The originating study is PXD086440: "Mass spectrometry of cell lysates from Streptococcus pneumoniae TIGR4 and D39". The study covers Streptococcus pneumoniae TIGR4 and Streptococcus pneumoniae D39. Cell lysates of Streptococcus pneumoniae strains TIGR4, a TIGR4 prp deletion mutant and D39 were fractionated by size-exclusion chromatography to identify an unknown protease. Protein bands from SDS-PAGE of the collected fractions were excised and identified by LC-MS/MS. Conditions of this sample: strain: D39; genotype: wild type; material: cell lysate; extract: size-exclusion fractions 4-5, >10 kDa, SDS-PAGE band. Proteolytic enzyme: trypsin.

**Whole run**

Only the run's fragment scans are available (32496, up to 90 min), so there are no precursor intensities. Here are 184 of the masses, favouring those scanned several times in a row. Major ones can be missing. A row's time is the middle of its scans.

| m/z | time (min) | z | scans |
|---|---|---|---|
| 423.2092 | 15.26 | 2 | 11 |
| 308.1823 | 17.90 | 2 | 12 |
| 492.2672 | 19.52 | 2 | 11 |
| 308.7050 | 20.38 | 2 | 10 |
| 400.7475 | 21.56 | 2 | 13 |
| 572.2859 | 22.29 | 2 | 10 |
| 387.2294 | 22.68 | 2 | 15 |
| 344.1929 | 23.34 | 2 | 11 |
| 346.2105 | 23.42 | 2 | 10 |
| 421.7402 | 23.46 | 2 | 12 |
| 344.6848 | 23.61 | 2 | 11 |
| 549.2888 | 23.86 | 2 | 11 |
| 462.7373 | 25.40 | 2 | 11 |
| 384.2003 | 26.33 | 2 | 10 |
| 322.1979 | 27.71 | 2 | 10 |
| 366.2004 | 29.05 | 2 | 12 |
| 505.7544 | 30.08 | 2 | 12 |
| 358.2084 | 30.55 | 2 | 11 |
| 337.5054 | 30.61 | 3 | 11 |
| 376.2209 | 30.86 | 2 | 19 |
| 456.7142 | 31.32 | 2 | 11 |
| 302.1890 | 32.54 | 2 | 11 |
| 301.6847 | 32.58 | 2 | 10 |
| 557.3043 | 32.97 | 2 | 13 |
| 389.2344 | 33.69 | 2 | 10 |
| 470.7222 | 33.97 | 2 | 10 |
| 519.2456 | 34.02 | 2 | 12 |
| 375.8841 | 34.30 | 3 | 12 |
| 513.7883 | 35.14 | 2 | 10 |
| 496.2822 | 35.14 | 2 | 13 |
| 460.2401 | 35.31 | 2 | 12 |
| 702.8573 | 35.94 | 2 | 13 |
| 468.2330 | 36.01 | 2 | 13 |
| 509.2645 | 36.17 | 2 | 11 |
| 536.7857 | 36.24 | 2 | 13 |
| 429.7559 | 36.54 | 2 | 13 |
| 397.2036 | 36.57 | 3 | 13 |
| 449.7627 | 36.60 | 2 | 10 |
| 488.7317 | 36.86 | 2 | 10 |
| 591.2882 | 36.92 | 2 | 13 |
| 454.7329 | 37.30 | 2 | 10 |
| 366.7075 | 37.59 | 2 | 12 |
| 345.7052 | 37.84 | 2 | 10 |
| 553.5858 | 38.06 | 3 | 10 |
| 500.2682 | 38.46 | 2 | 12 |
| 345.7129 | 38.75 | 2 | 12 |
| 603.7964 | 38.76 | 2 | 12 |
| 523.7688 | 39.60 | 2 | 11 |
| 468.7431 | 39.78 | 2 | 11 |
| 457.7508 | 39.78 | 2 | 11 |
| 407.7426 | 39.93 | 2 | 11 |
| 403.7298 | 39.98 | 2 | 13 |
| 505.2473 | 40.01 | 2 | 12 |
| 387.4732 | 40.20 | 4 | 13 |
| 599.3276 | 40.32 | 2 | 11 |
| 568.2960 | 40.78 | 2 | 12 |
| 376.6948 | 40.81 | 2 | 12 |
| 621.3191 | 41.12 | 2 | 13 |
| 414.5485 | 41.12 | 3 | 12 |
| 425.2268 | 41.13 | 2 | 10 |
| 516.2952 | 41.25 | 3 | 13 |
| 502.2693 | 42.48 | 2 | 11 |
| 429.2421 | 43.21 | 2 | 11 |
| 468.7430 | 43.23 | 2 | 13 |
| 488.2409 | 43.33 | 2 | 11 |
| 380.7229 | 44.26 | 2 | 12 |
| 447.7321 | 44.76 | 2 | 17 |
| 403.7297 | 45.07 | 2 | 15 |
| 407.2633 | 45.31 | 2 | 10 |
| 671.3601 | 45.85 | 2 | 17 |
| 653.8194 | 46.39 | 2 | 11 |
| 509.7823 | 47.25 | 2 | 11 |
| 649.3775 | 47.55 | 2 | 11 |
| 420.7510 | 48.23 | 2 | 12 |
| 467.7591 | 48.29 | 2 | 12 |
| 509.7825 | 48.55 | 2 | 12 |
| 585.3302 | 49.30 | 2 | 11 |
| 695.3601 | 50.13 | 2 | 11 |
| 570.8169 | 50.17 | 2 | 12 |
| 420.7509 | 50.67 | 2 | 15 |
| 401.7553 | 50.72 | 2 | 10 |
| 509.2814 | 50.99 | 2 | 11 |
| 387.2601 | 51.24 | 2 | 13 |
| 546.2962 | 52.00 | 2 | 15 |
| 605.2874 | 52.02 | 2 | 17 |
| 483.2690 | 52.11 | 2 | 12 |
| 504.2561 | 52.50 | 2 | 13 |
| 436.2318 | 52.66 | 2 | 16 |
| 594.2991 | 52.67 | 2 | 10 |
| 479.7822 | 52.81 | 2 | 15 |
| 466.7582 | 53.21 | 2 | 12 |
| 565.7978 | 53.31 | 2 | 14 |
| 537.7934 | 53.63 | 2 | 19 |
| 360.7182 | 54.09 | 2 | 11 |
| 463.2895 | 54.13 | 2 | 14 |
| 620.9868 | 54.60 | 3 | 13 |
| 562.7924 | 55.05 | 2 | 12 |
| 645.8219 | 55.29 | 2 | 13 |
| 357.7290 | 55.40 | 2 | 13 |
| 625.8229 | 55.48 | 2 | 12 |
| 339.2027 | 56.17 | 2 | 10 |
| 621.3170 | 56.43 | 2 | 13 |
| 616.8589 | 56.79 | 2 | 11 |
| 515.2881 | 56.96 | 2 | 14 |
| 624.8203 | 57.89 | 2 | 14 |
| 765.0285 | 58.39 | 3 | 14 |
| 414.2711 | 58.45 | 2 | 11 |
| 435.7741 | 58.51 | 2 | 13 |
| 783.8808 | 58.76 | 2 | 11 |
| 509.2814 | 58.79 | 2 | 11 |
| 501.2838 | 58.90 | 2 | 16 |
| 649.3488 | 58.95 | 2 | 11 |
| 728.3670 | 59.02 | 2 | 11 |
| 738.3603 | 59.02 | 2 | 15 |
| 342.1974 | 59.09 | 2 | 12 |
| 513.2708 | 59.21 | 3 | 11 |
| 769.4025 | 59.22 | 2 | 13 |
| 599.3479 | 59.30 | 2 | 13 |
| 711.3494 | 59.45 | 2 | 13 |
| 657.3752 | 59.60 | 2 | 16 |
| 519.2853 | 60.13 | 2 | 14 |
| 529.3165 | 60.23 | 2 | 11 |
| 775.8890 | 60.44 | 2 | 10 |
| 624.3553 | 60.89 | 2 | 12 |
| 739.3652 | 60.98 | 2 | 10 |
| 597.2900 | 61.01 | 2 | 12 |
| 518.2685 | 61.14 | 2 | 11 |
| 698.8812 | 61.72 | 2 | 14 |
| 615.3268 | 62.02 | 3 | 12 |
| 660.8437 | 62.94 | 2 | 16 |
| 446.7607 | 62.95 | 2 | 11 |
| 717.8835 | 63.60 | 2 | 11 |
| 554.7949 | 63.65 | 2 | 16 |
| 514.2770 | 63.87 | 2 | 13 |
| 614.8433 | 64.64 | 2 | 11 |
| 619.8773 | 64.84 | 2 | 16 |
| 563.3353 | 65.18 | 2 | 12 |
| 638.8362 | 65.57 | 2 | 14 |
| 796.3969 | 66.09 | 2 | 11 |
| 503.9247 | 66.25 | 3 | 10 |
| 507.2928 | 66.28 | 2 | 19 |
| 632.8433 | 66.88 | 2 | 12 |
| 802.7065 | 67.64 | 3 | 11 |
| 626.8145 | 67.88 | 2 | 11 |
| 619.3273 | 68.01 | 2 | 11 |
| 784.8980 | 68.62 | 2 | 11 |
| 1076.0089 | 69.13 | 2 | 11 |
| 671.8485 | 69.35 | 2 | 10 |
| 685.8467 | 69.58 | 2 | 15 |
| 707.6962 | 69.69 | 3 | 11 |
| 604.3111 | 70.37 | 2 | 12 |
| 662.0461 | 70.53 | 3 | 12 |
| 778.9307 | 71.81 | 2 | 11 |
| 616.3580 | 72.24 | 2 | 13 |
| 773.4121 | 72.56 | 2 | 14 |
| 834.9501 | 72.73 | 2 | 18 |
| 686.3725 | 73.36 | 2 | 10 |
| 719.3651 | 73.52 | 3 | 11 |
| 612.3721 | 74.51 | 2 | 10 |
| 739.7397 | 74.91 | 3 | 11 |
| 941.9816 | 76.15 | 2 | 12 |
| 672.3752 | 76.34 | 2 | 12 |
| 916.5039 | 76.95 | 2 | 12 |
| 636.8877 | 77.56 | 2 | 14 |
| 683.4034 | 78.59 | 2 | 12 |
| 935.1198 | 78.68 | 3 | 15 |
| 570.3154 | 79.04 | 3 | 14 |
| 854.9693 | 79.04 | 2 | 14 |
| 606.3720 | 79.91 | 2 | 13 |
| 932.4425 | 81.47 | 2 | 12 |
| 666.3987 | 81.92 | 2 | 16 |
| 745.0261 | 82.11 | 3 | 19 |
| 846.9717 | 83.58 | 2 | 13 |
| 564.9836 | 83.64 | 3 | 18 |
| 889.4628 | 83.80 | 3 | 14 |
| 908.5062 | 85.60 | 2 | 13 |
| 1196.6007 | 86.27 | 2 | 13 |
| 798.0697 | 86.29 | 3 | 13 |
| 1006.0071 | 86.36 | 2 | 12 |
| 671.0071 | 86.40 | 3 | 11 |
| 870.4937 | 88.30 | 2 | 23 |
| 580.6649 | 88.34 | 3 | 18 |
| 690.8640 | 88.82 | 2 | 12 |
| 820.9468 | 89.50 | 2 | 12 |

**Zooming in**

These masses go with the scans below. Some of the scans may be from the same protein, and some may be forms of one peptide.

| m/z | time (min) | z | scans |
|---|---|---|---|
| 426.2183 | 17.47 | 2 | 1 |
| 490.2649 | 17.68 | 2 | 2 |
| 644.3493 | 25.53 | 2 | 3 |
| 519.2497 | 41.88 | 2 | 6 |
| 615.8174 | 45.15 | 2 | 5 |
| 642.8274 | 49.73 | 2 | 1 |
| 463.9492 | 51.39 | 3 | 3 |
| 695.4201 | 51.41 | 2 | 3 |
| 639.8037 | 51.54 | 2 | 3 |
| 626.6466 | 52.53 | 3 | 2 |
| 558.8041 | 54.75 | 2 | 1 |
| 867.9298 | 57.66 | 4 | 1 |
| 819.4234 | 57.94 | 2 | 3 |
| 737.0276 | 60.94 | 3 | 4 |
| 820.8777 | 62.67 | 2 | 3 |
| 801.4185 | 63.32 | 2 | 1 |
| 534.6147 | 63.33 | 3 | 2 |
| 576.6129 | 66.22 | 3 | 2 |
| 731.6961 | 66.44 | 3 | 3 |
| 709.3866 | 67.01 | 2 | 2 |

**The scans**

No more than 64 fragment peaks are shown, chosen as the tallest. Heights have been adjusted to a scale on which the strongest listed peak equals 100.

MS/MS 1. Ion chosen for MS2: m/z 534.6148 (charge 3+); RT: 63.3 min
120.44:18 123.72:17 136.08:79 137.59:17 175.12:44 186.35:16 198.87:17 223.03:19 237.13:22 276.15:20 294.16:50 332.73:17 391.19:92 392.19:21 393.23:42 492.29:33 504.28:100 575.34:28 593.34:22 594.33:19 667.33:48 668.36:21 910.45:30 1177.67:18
What each peak is: Imm-Y at 136.08, y1 at 175.12, b3-H2O at 276.15, b3 at 294.16, y3 at 391.19, b4 at 393.23, b5 at 492.29, y4 at 504.28, b6-H2O at 575.34, b6 at 593.34, y5 at 667.33
Peptide call: GVHVVTVNEYLSER
Estimated probability: 0.99

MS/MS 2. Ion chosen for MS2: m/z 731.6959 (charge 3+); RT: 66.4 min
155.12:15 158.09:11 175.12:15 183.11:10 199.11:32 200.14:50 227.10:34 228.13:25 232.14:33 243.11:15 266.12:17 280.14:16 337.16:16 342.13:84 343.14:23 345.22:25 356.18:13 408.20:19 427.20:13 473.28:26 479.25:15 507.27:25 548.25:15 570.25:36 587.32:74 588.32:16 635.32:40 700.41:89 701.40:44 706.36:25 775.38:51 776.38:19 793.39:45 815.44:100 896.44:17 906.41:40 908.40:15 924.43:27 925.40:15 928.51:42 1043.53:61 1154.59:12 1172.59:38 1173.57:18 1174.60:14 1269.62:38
What each peak is: y1 at 175.12, internal-PE-CO at 199.11, a2 at 200.14, internal-PE at 227.10, b2 at 228.13, y2 at 232.14, internal-HQ at 266.12, internal-AAH at 280.14, internal-AHQ at 337.16, internal-PED at 342.13, y3 at 345.22, y4 at 473.28, b5 at 507.27, y5 at 587.32, b6 at 635.32, y6 at 700.41, b7 at 706.36, b8-H2O at 775.38, b8-NH3 at 776.38, b8 at 793.39, y7 at 815.44, a9 at 896.44, b9 at 924.43, y8 at 928.51, y9 at 1043.53, y10-H2O at 1154.59, y10 at 1172.59, y11 at 1269.62
Peptide call: NIAAHQASMPEDLDLNQIGR
Estimated probability: 0.99

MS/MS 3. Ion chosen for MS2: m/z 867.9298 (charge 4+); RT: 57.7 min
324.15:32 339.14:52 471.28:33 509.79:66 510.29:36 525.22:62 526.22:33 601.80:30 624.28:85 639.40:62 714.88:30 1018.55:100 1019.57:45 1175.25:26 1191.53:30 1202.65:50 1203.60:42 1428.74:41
What each peak is: internal-HW at 324.15, b3 at 339.14, y10²⁺ at 509.79, b4 at 525.22, b5 at 624.28, y14²⁺ at 714.88, y10 at 1018.55, y12 at 1202.65, y14 at 1428.74
Peptide call: SNHWVPDSRPEQPSPQPTPEPSPGPQPAPNLK
Estimated probability: 0.60

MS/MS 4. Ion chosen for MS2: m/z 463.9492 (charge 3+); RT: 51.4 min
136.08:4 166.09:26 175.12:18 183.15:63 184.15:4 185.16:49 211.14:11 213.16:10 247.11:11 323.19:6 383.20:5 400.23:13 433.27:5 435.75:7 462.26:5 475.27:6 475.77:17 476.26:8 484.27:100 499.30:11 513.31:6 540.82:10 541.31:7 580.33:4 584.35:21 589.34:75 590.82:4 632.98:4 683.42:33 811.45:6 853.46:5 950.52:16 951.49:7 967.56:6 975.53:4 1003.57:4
What each peak is: y1 at 175.12, a2 at 185.16, internal-IP at 211.14, b2 at 213.16, y7²⁺ at 435.75, y8-H2O²⁺ at 475.27, y8-NH3²⁺ at 475.77, y8²⁺ at 484.27, y4 at 499.30, y9²⁺ at 540.82, y10²⁺ at 589.34, y7-NH3 at 853.46, y8-NH3 at 950.52
Peptide call: VIPIPTNRPVQR
Estimated probability: 0.98

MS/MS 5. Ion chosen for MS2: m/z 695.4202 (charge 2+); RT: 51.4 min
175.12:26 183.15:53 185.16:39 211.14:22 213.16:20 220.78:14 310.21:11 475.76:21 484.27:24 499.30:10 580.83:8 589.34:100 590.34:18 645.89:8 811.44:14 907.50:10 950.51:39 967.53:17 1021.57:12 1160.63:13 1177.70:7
Same neutral mass as scan 4, in a different charge state and at about the same time. Shared peaks include scan 4's b2, y1, y4, y8²⁺ and y10²⁺.
What each peak is: y1 at 175.12, internal-IP-CO at 183.15, a2 at 185.16, internal-IP at 211.14, b2 at 213.16, b3 at 310.21, y8-NH3²⁺ at 475.76, y8²⁺ at 484.27, y4 at 499.30, y10-NH3²⁺ at 580.83, y10²⁺ at 589.34, y11²⁺ at 645.89, y8-NH3 at 950.51, y8 at 967.53, y10-NH3 at 1160.63
Peptide call: VIPIPTNRPVQR
Estimated probability: 0.99

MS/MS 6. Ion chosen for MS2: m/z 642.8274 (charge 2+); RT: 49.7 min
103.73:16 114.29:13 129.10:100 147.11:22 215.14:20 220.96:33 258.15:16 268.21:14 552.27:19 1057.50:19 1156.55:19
What each peak is: y1-H2O at 129.10, y1 at 147.11, y2-H2O at 258.15, y4 at 552.27, y9 at 1057.50, y10 at 1156.55
Peptide call: KVGEGYVFEEK
Estimated probability: 0.90

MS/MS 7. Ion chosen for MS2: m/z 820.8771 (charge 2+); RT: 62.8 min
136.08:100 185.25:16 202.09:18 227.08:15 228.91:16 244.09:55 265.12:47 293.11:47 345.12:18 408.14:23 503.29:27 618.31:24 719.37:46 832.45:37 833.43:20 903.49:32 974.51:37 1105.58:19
What each peak is: Imm-Y at 136.08, internal-DQ at 244.09, a2 at 265.12, b2 at 293.11, b3 at 408.14, y4 at 503.29, y5 at 618.31, y6 at 719.37, y7 at 832.45, y8 at 903.49, y9 at 974.51, y10 at 1105.58
Peptide call: YEDQMAALTDDQLK
Estimated probability: 0.99

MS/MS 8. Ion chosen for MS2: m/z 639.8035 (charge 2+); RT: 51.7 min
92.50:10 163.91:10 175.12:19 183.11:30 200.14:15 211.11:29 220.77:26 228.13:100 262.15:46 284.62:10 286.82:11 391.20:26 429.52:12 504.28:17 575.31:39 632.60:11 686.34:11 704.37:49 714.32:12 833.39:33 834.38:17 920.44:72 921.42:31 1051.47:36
What each peak is: y1 at 175.12, a2 at 200.14, b2-NH3 at 211.11, b2 at 228.13, y2 at 262.15, y3 at 391.20, y4 at 504.28, y5 at 575.31, y6-H2O at 686.34, y6 at 704.37, y7 at 833.39, y8 at 920.44, y9 at 1051.47
Peptide call: LNMSEEAIESR
Estimated probability: 0.99

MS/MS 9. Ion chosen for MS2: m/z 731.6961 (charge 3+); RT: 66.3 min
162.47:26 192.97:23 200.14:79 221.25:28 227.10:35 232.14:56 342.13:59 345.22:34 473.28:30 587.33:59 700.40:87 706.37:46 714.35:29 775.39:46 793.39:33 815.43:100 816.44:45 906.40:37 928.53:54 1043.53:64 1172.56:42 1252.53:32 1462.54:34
Same precursor as scan 2 and at about the same time. The peaks in common include that scan's y3, y4, y5, y6, y7, y8, y9 and y10.
What each peak is: a2 at 200.14, internal-PE at 227.10, y2 at 232.14, internal-PED at 342.13, y3 at 345.22, y4 at 473.28, y5 at 587.33, y6 at 700.40, b7 at 706.37, b8-H2O at 775.39, b8 at 793.39, y7 at 815.43, b9-H2O at 906.40, y8 at 928.53, y9 at 1043.53, y10 at 1172.56
Peptide call: NIAAHQASMPEDLDLNQIGR
Estimated probability: 0.99

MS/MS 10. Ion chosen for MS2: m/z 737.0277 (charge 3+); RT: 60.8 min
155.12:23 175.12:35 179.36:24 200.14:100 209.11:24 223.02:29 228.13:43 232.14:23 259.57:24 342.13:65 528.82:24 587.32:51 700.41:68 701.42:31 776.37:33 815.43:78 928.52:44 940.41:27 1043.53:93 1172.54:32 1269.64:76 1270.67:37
Compared with scan 9, the neutral mass is about 15.99 Da heavier. Shared peaks include that scan's y2, y5, y6, y7, y8 and y9.
What each peak is: y1 at 175.12, a2 at 200.14, b2 at 228.13, y2 at 232.14, internal-PED at 342.13, y5 at 587.32, y6 at 700.41, b8-NH3 at 776.37, y7 at 815.43, y8 at 928.52, b9 at 940.41, y9 at 1043.53, y11 at 1269.64
Peptide call: NIAAHQASM(ox)PEDLDLNQIGR
Estimated probability: 0.90

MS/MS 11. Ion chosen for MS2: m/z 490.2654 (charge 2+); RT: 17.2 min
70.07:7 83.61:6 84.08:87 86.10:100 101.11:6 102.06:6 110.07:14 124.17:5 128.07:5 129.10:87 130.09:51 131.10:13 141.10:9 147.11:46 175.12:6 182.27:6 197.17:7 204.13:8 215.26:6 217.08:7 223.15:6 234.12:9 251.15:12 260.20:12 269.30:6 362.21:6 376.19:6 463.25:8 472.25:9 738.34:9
What each peak is: Imm-K-NH3 at 84.08, Imm-L/I at 86.10, a1 at 101.11, y1-H2O at 129.10, y1-NH3 at 130.09, y1 at 147.11, y2 at 204.13, y4 at 362.21, y5 at 463.25, y8 at 738.34
Peptide call: KLSGMTGTGK
Estimated probability: 0.90
Lower-ranked matches: KISGMTGTGK 0.10

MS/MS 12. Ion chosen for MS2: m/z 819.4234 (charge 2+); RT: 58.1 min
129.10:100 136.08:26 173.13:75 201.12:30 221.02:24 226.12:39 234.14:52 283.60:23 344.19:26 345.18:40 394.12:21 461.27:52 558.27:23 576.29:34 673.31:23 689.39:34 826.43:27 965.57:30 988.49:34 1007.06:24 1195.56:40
What each peak is: y1-H2O at 129.10, Imm-Y at 136.08, a2 at 173.13, b2 at 201.12, y2 at 234.14, y3-H2O at 344.19, y3-NH3 at 345.18, internal-DDY at 394.12, y4 at 461.27, y5 at 576.29, b6 at 673.31, y6 at 689.39, y10 at 1195.56
Peptide call: SLNKDDYIIDVQSK
Estimated probability: 0.99

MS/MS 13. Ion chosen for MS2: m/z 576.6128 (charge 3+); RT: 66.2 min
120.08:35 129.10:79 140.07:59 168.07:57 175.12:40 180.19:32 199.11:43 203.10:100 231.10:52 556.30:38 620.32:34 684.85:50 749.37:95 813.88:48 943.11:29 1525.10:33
What each peak is: Imm-F at 120.08, y1 at 175.12, a2 at 203.10, b2 at 231.10, y9²⁺ at 620.32, y10²⁺ at 684.85, y11²⁺ at 749.37, y12²⁺ at 813.88
Peptide call: TEEEEFREIYNIR
Estimated probability: 0.90

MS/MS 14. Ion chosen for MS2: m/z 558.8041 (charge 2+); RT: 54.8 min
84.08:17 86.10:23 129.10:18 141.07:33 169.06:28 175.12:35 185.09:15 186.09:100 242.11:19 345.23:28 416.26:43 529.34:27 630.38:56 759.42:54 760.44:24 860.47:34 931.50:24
What each peak is: Imm-L/I at 86.10, b2-NH3 at 169.06, y1 at 175.12, b2 at 186.09, y3 at 345.23, y4 at 416.26, y5 at 529.34, y6 at 630.38, y7 at 759.42, y8 at 860.47, y9 at 931.50
Peptide call: ANATETLAGLR
Estimated probability: 0.99

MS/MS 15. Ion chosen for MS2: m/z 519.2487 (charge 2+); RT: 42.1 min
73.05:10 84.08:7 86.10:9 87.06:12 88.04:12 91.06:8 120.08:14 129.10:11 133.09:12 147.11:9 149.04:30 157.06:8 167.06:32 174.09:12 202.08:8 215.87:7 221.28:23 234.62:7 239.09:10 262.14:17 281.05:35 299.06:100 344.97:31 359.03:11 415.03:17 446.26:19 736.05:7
What each peak is: Imm-K-NH3 at 84.08, Imm-L/I at 86.10, a1 at 87.06, Imm-D at 88.04, Imm-F at 120.08, y1-H2O at 129.10, y1 at 147.11, a2 at 174.09, b2 at 202.08, y2 at 262.14, y4 at 446.26
Peptide call: NSDFQALDK
Estimated probability: 0.98

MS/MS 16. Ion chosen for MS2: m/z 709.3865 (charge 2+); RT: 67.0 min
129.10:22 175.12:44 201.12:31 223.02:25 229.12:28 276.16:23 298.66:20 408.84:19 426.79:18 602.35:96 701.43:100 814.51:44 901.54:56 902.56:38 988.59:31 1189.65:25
What each peak is: y1 at 175.12, a2 at 201.12, b2 at 229.12, y5 at 602.35, y6 at 701.43, y7 at 814.51, y8 at 901.54, y9 at 988.59, y11 at 1189.65
Peptide call: IDSNSSLVSQLVR
Estimated probability: 0.99

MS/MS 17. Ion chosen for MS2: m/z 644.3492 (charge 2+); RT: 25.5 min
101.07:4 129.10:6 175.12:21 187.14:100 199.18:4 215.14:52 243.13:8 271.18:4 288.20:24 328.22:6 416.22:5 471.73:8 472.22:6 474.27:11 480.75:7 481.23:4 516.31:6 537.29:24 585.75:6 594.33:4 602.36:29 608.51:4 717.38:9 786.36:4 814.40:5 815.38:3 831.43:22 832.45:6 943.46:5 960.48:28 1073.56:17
What each peak is: y1 at 175.12, a2 at 187.14, b2 at 215.14, internal-IE at 243.13, y2-NH3 at 271.18, y2 at 288.20, b3 at 328.22, y7²⁺ at 416.22, y8-H2O²⁺ at 471.73, y8-NH3²⁺ at 472.22, y4 at 474.27, y8²⁺ at 480.75, y9²⁺ at 537.29, y5 at 602.36, y6 at 717.38, y7-NH3 at 814.40, y7 at 831.43, y8-NH3 at 943.46, y8 at 960.48, y9 at 1073.56
Peptide call: TIIENDKGEIR
Estimated probability: 0.99

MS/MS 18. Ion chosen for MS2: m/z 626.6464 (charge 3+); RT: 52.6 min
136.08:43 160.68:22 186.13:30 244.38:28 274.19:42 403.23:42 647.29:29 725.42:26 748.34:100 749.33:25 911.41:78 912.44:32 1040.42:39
What each peak is: Imm-Y at 136.08, y2 at 274.19, y3 at 403.23, y5 at 647.29, y6 at 748.34, y7 at 911.41
Peptide call: LGKPNSQIEYTEDEVR
Estimated probability: 0.90

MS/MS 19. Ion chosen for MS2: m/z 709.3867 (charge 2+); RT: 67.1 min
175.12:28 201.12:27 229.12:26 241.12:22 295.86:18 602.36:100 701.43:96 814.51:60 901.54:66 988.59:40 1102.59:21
The same precursor as scan 16 and at about the same time. Recurring here: scan 16's b2, y1, y5, y6, y7 and y8.
What each peak is: y1 at 175.12, a2 at 201.12, b2 at 229.12, y5 at 602.36, y6 at 701.43, y7 at 814.51, y8 at 901.54
Peptide call: IDSNSSLVSQLVR
Estimated probability: 0.99

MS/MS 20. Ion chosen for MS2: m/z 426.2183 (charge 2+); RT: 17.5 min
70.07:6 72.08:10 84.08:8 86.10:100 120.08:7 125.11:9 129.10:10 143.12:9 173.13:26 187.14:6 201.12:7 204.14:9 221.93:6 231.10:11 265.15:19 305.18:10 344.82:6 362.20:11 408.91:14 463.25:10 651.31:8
Relative to scan 11, this peptide measures about 128.09 Da lighter. Recurring here: scan 11's y2, y4 and y5.
What each peak is: Imm-K-NH3 at 84.08, Imm-L/I at 86.10, y1-H2O at 129.10, a2 at 173.13, b2 at 201.12, y2 at 204.14, y3 at 305.18, y4 at 362.20, y5 at 463.25, y7 at 651.31
Peptide call: LSGMTGTGK
Estimated probability: 0.90
Lower-ranked matches: ISGMTGTGK 0.10

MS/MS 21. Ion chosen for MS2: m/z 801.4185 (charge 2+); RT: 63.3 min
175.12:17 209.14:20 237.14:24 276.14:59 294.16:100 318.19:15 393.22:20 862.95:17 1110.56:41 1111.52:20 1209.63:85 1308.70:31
The same neutral mass as scan 1, in a different charge state and at about the same time. The peaks in common include scan 1's b3, b4 and y1.
What each peak is: y1 at 175.12, internal-VH-CO at 209.14, internal-VH at 237.14, b3-H2O at 276.14, b3 at 294.16, b4 at 393.22, y9 at 1110.56, y10 at 1209.63, y11 at 1308.70
Peptide call: GVHVVTVNEYLSER
Estimated probability: 0.90

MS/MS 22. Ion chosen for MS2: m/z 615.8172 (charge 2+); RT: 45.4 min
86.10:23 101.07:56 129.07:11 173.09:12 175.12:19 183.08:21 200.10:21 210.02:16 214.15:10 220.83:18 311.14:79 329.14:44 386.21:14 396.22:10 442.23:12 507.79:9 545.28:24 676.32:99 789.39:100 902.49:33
What each peak is: Imm-L/I at 86.10, Imm-Q at 101.07, internal-AG at 129.07, a2 at 173.09, y1 at 175.12, b2-H2O at 183.08, internal-AQ at 200.10, b3-H2O at 311.14, b3 at 329.14, b4 at 442.23, y5 at 545.28, y6 at 676.32, y7 at 789.39, y8 at 902.49
Peptide call: EAQIIMNAGQR
Estimated probability: 0.99

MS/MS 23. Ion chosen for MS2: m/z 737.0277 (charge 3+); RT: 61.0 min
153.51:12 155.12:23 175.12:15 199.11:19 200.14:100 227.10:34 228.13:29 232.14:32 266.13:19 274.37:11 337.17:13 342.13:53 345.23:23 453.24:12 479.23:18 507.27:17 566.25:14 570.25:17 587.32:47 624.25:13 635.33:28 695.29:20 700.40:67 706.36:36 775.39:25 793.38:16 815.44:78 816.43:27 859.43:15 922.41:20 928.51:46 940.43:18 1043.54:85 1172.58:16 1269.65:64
The same precursor as scan 10 and at about the same time. The peaks in common include that scan's y1, y2, y5, y6, y7, y8, y9 and y11.
What each peak is: y1 at 175.12, internal-PE-CO at 199.11, a2 at 200.14, internal-PE at 227.10, b2 at 228.13, y2 at 232.14, internal-PED at 342.13, y3 at 345.23, b5 at 507.27, y5 at 587.32, b6 at 635.33, y6 at 700.40, b7 at 706.36, b8-H2O at 775.39, b8 at 793.38, y7 at 815.44, b9-H2O at 922.41, y8 at 928.51, b9 at 940.43, y9 at 1043.54, y10 at 1172.58, y11 at 1269.65
Peptide call: NIAAHQASM(ox)PEDLDLNQIGR
Estimated probability: 0.99

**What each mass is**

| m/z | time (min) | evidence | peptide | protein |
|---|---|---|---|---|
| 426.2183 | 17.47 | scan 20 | LSGMTGTGK | secA1 (or a close relative) |
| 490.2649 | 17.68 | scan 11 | KLSGMTGTGK | secA1 (or a close relative) |
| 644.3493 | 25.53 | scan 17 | TIIENDKGEIR | secA1 (or a close relative) |
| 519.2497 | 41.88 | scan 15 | NSDFQALDK | phpA |
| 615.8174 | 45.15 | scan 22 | EAQIIMNAGQR | secA1 (or a close relative) |
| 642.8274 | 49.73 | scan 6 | KVGEGYVFEEK | phpA |
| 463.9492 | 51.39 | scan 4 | VIPIPTNRPVQR | secA1 (or a close relative) |
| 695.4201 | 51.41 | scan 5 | VIPIPTNRPVQR | secA1 (or a close relative) |
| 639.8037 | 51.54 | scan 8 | LNMSEEAIESR | secA1 (or a close relative) |
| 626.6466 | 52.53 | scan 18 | LGKPNSQIEYTEDEVR | phpA |
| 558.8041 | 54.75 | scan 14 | ANATETLAGLR | phpA |
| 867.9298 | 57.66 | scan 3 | SNHWVPDSRPEQPSPQPTPEPSPGPQPAPNLK (uncertain) | phpA, if the peptide is right |
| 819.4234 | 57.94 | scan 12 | SLNKDDYIIDVQSK | secA1 (or a close relative) |
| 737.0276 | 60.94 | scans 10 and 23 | NIAAHQASM(ox)PEDLDLNQIGR | a variant or close relative of secA1 |
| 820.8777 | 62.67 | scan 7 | YEDQMAALTDDQLK | secA1 (or a close relative) |
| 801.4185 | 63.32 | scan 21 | GVHVVTVNEYLSER | secA1 (or a close relative) |
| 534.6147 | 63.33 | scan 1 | GVHVVTVNEYLSER | secA1 (or a close relative) |
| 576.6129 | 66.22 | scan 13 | TEEEEFREIYNIR | secA1 (or a close relative) |
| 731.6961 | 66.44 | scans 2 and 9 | NIAAHQASMPEDLDLNQIGR | a variant or close relative of secA1 |
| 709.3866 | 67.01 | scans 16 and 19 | IDSNSSLVSQLVR | phpA |

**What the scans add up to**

- Scans 1, 2, 4, 5, 7, 8, 9, 10, 11, 12, 13, 17, 20, 21, 22 and 23: 11 peptides of Protein translocase subunit SecA 1 (secA1, Q97PD6) or of its close relatives.
- Scans 6, 14, 15, 16, 18 and 19: 5 peptides of Pneumococcal histidine triad protein A (phpA, A0A0H2ZRF0). These scans cover residues 389-412, 481-489, 521-536 and 768-778 of its 816 residues. Scan 3 may belong here too.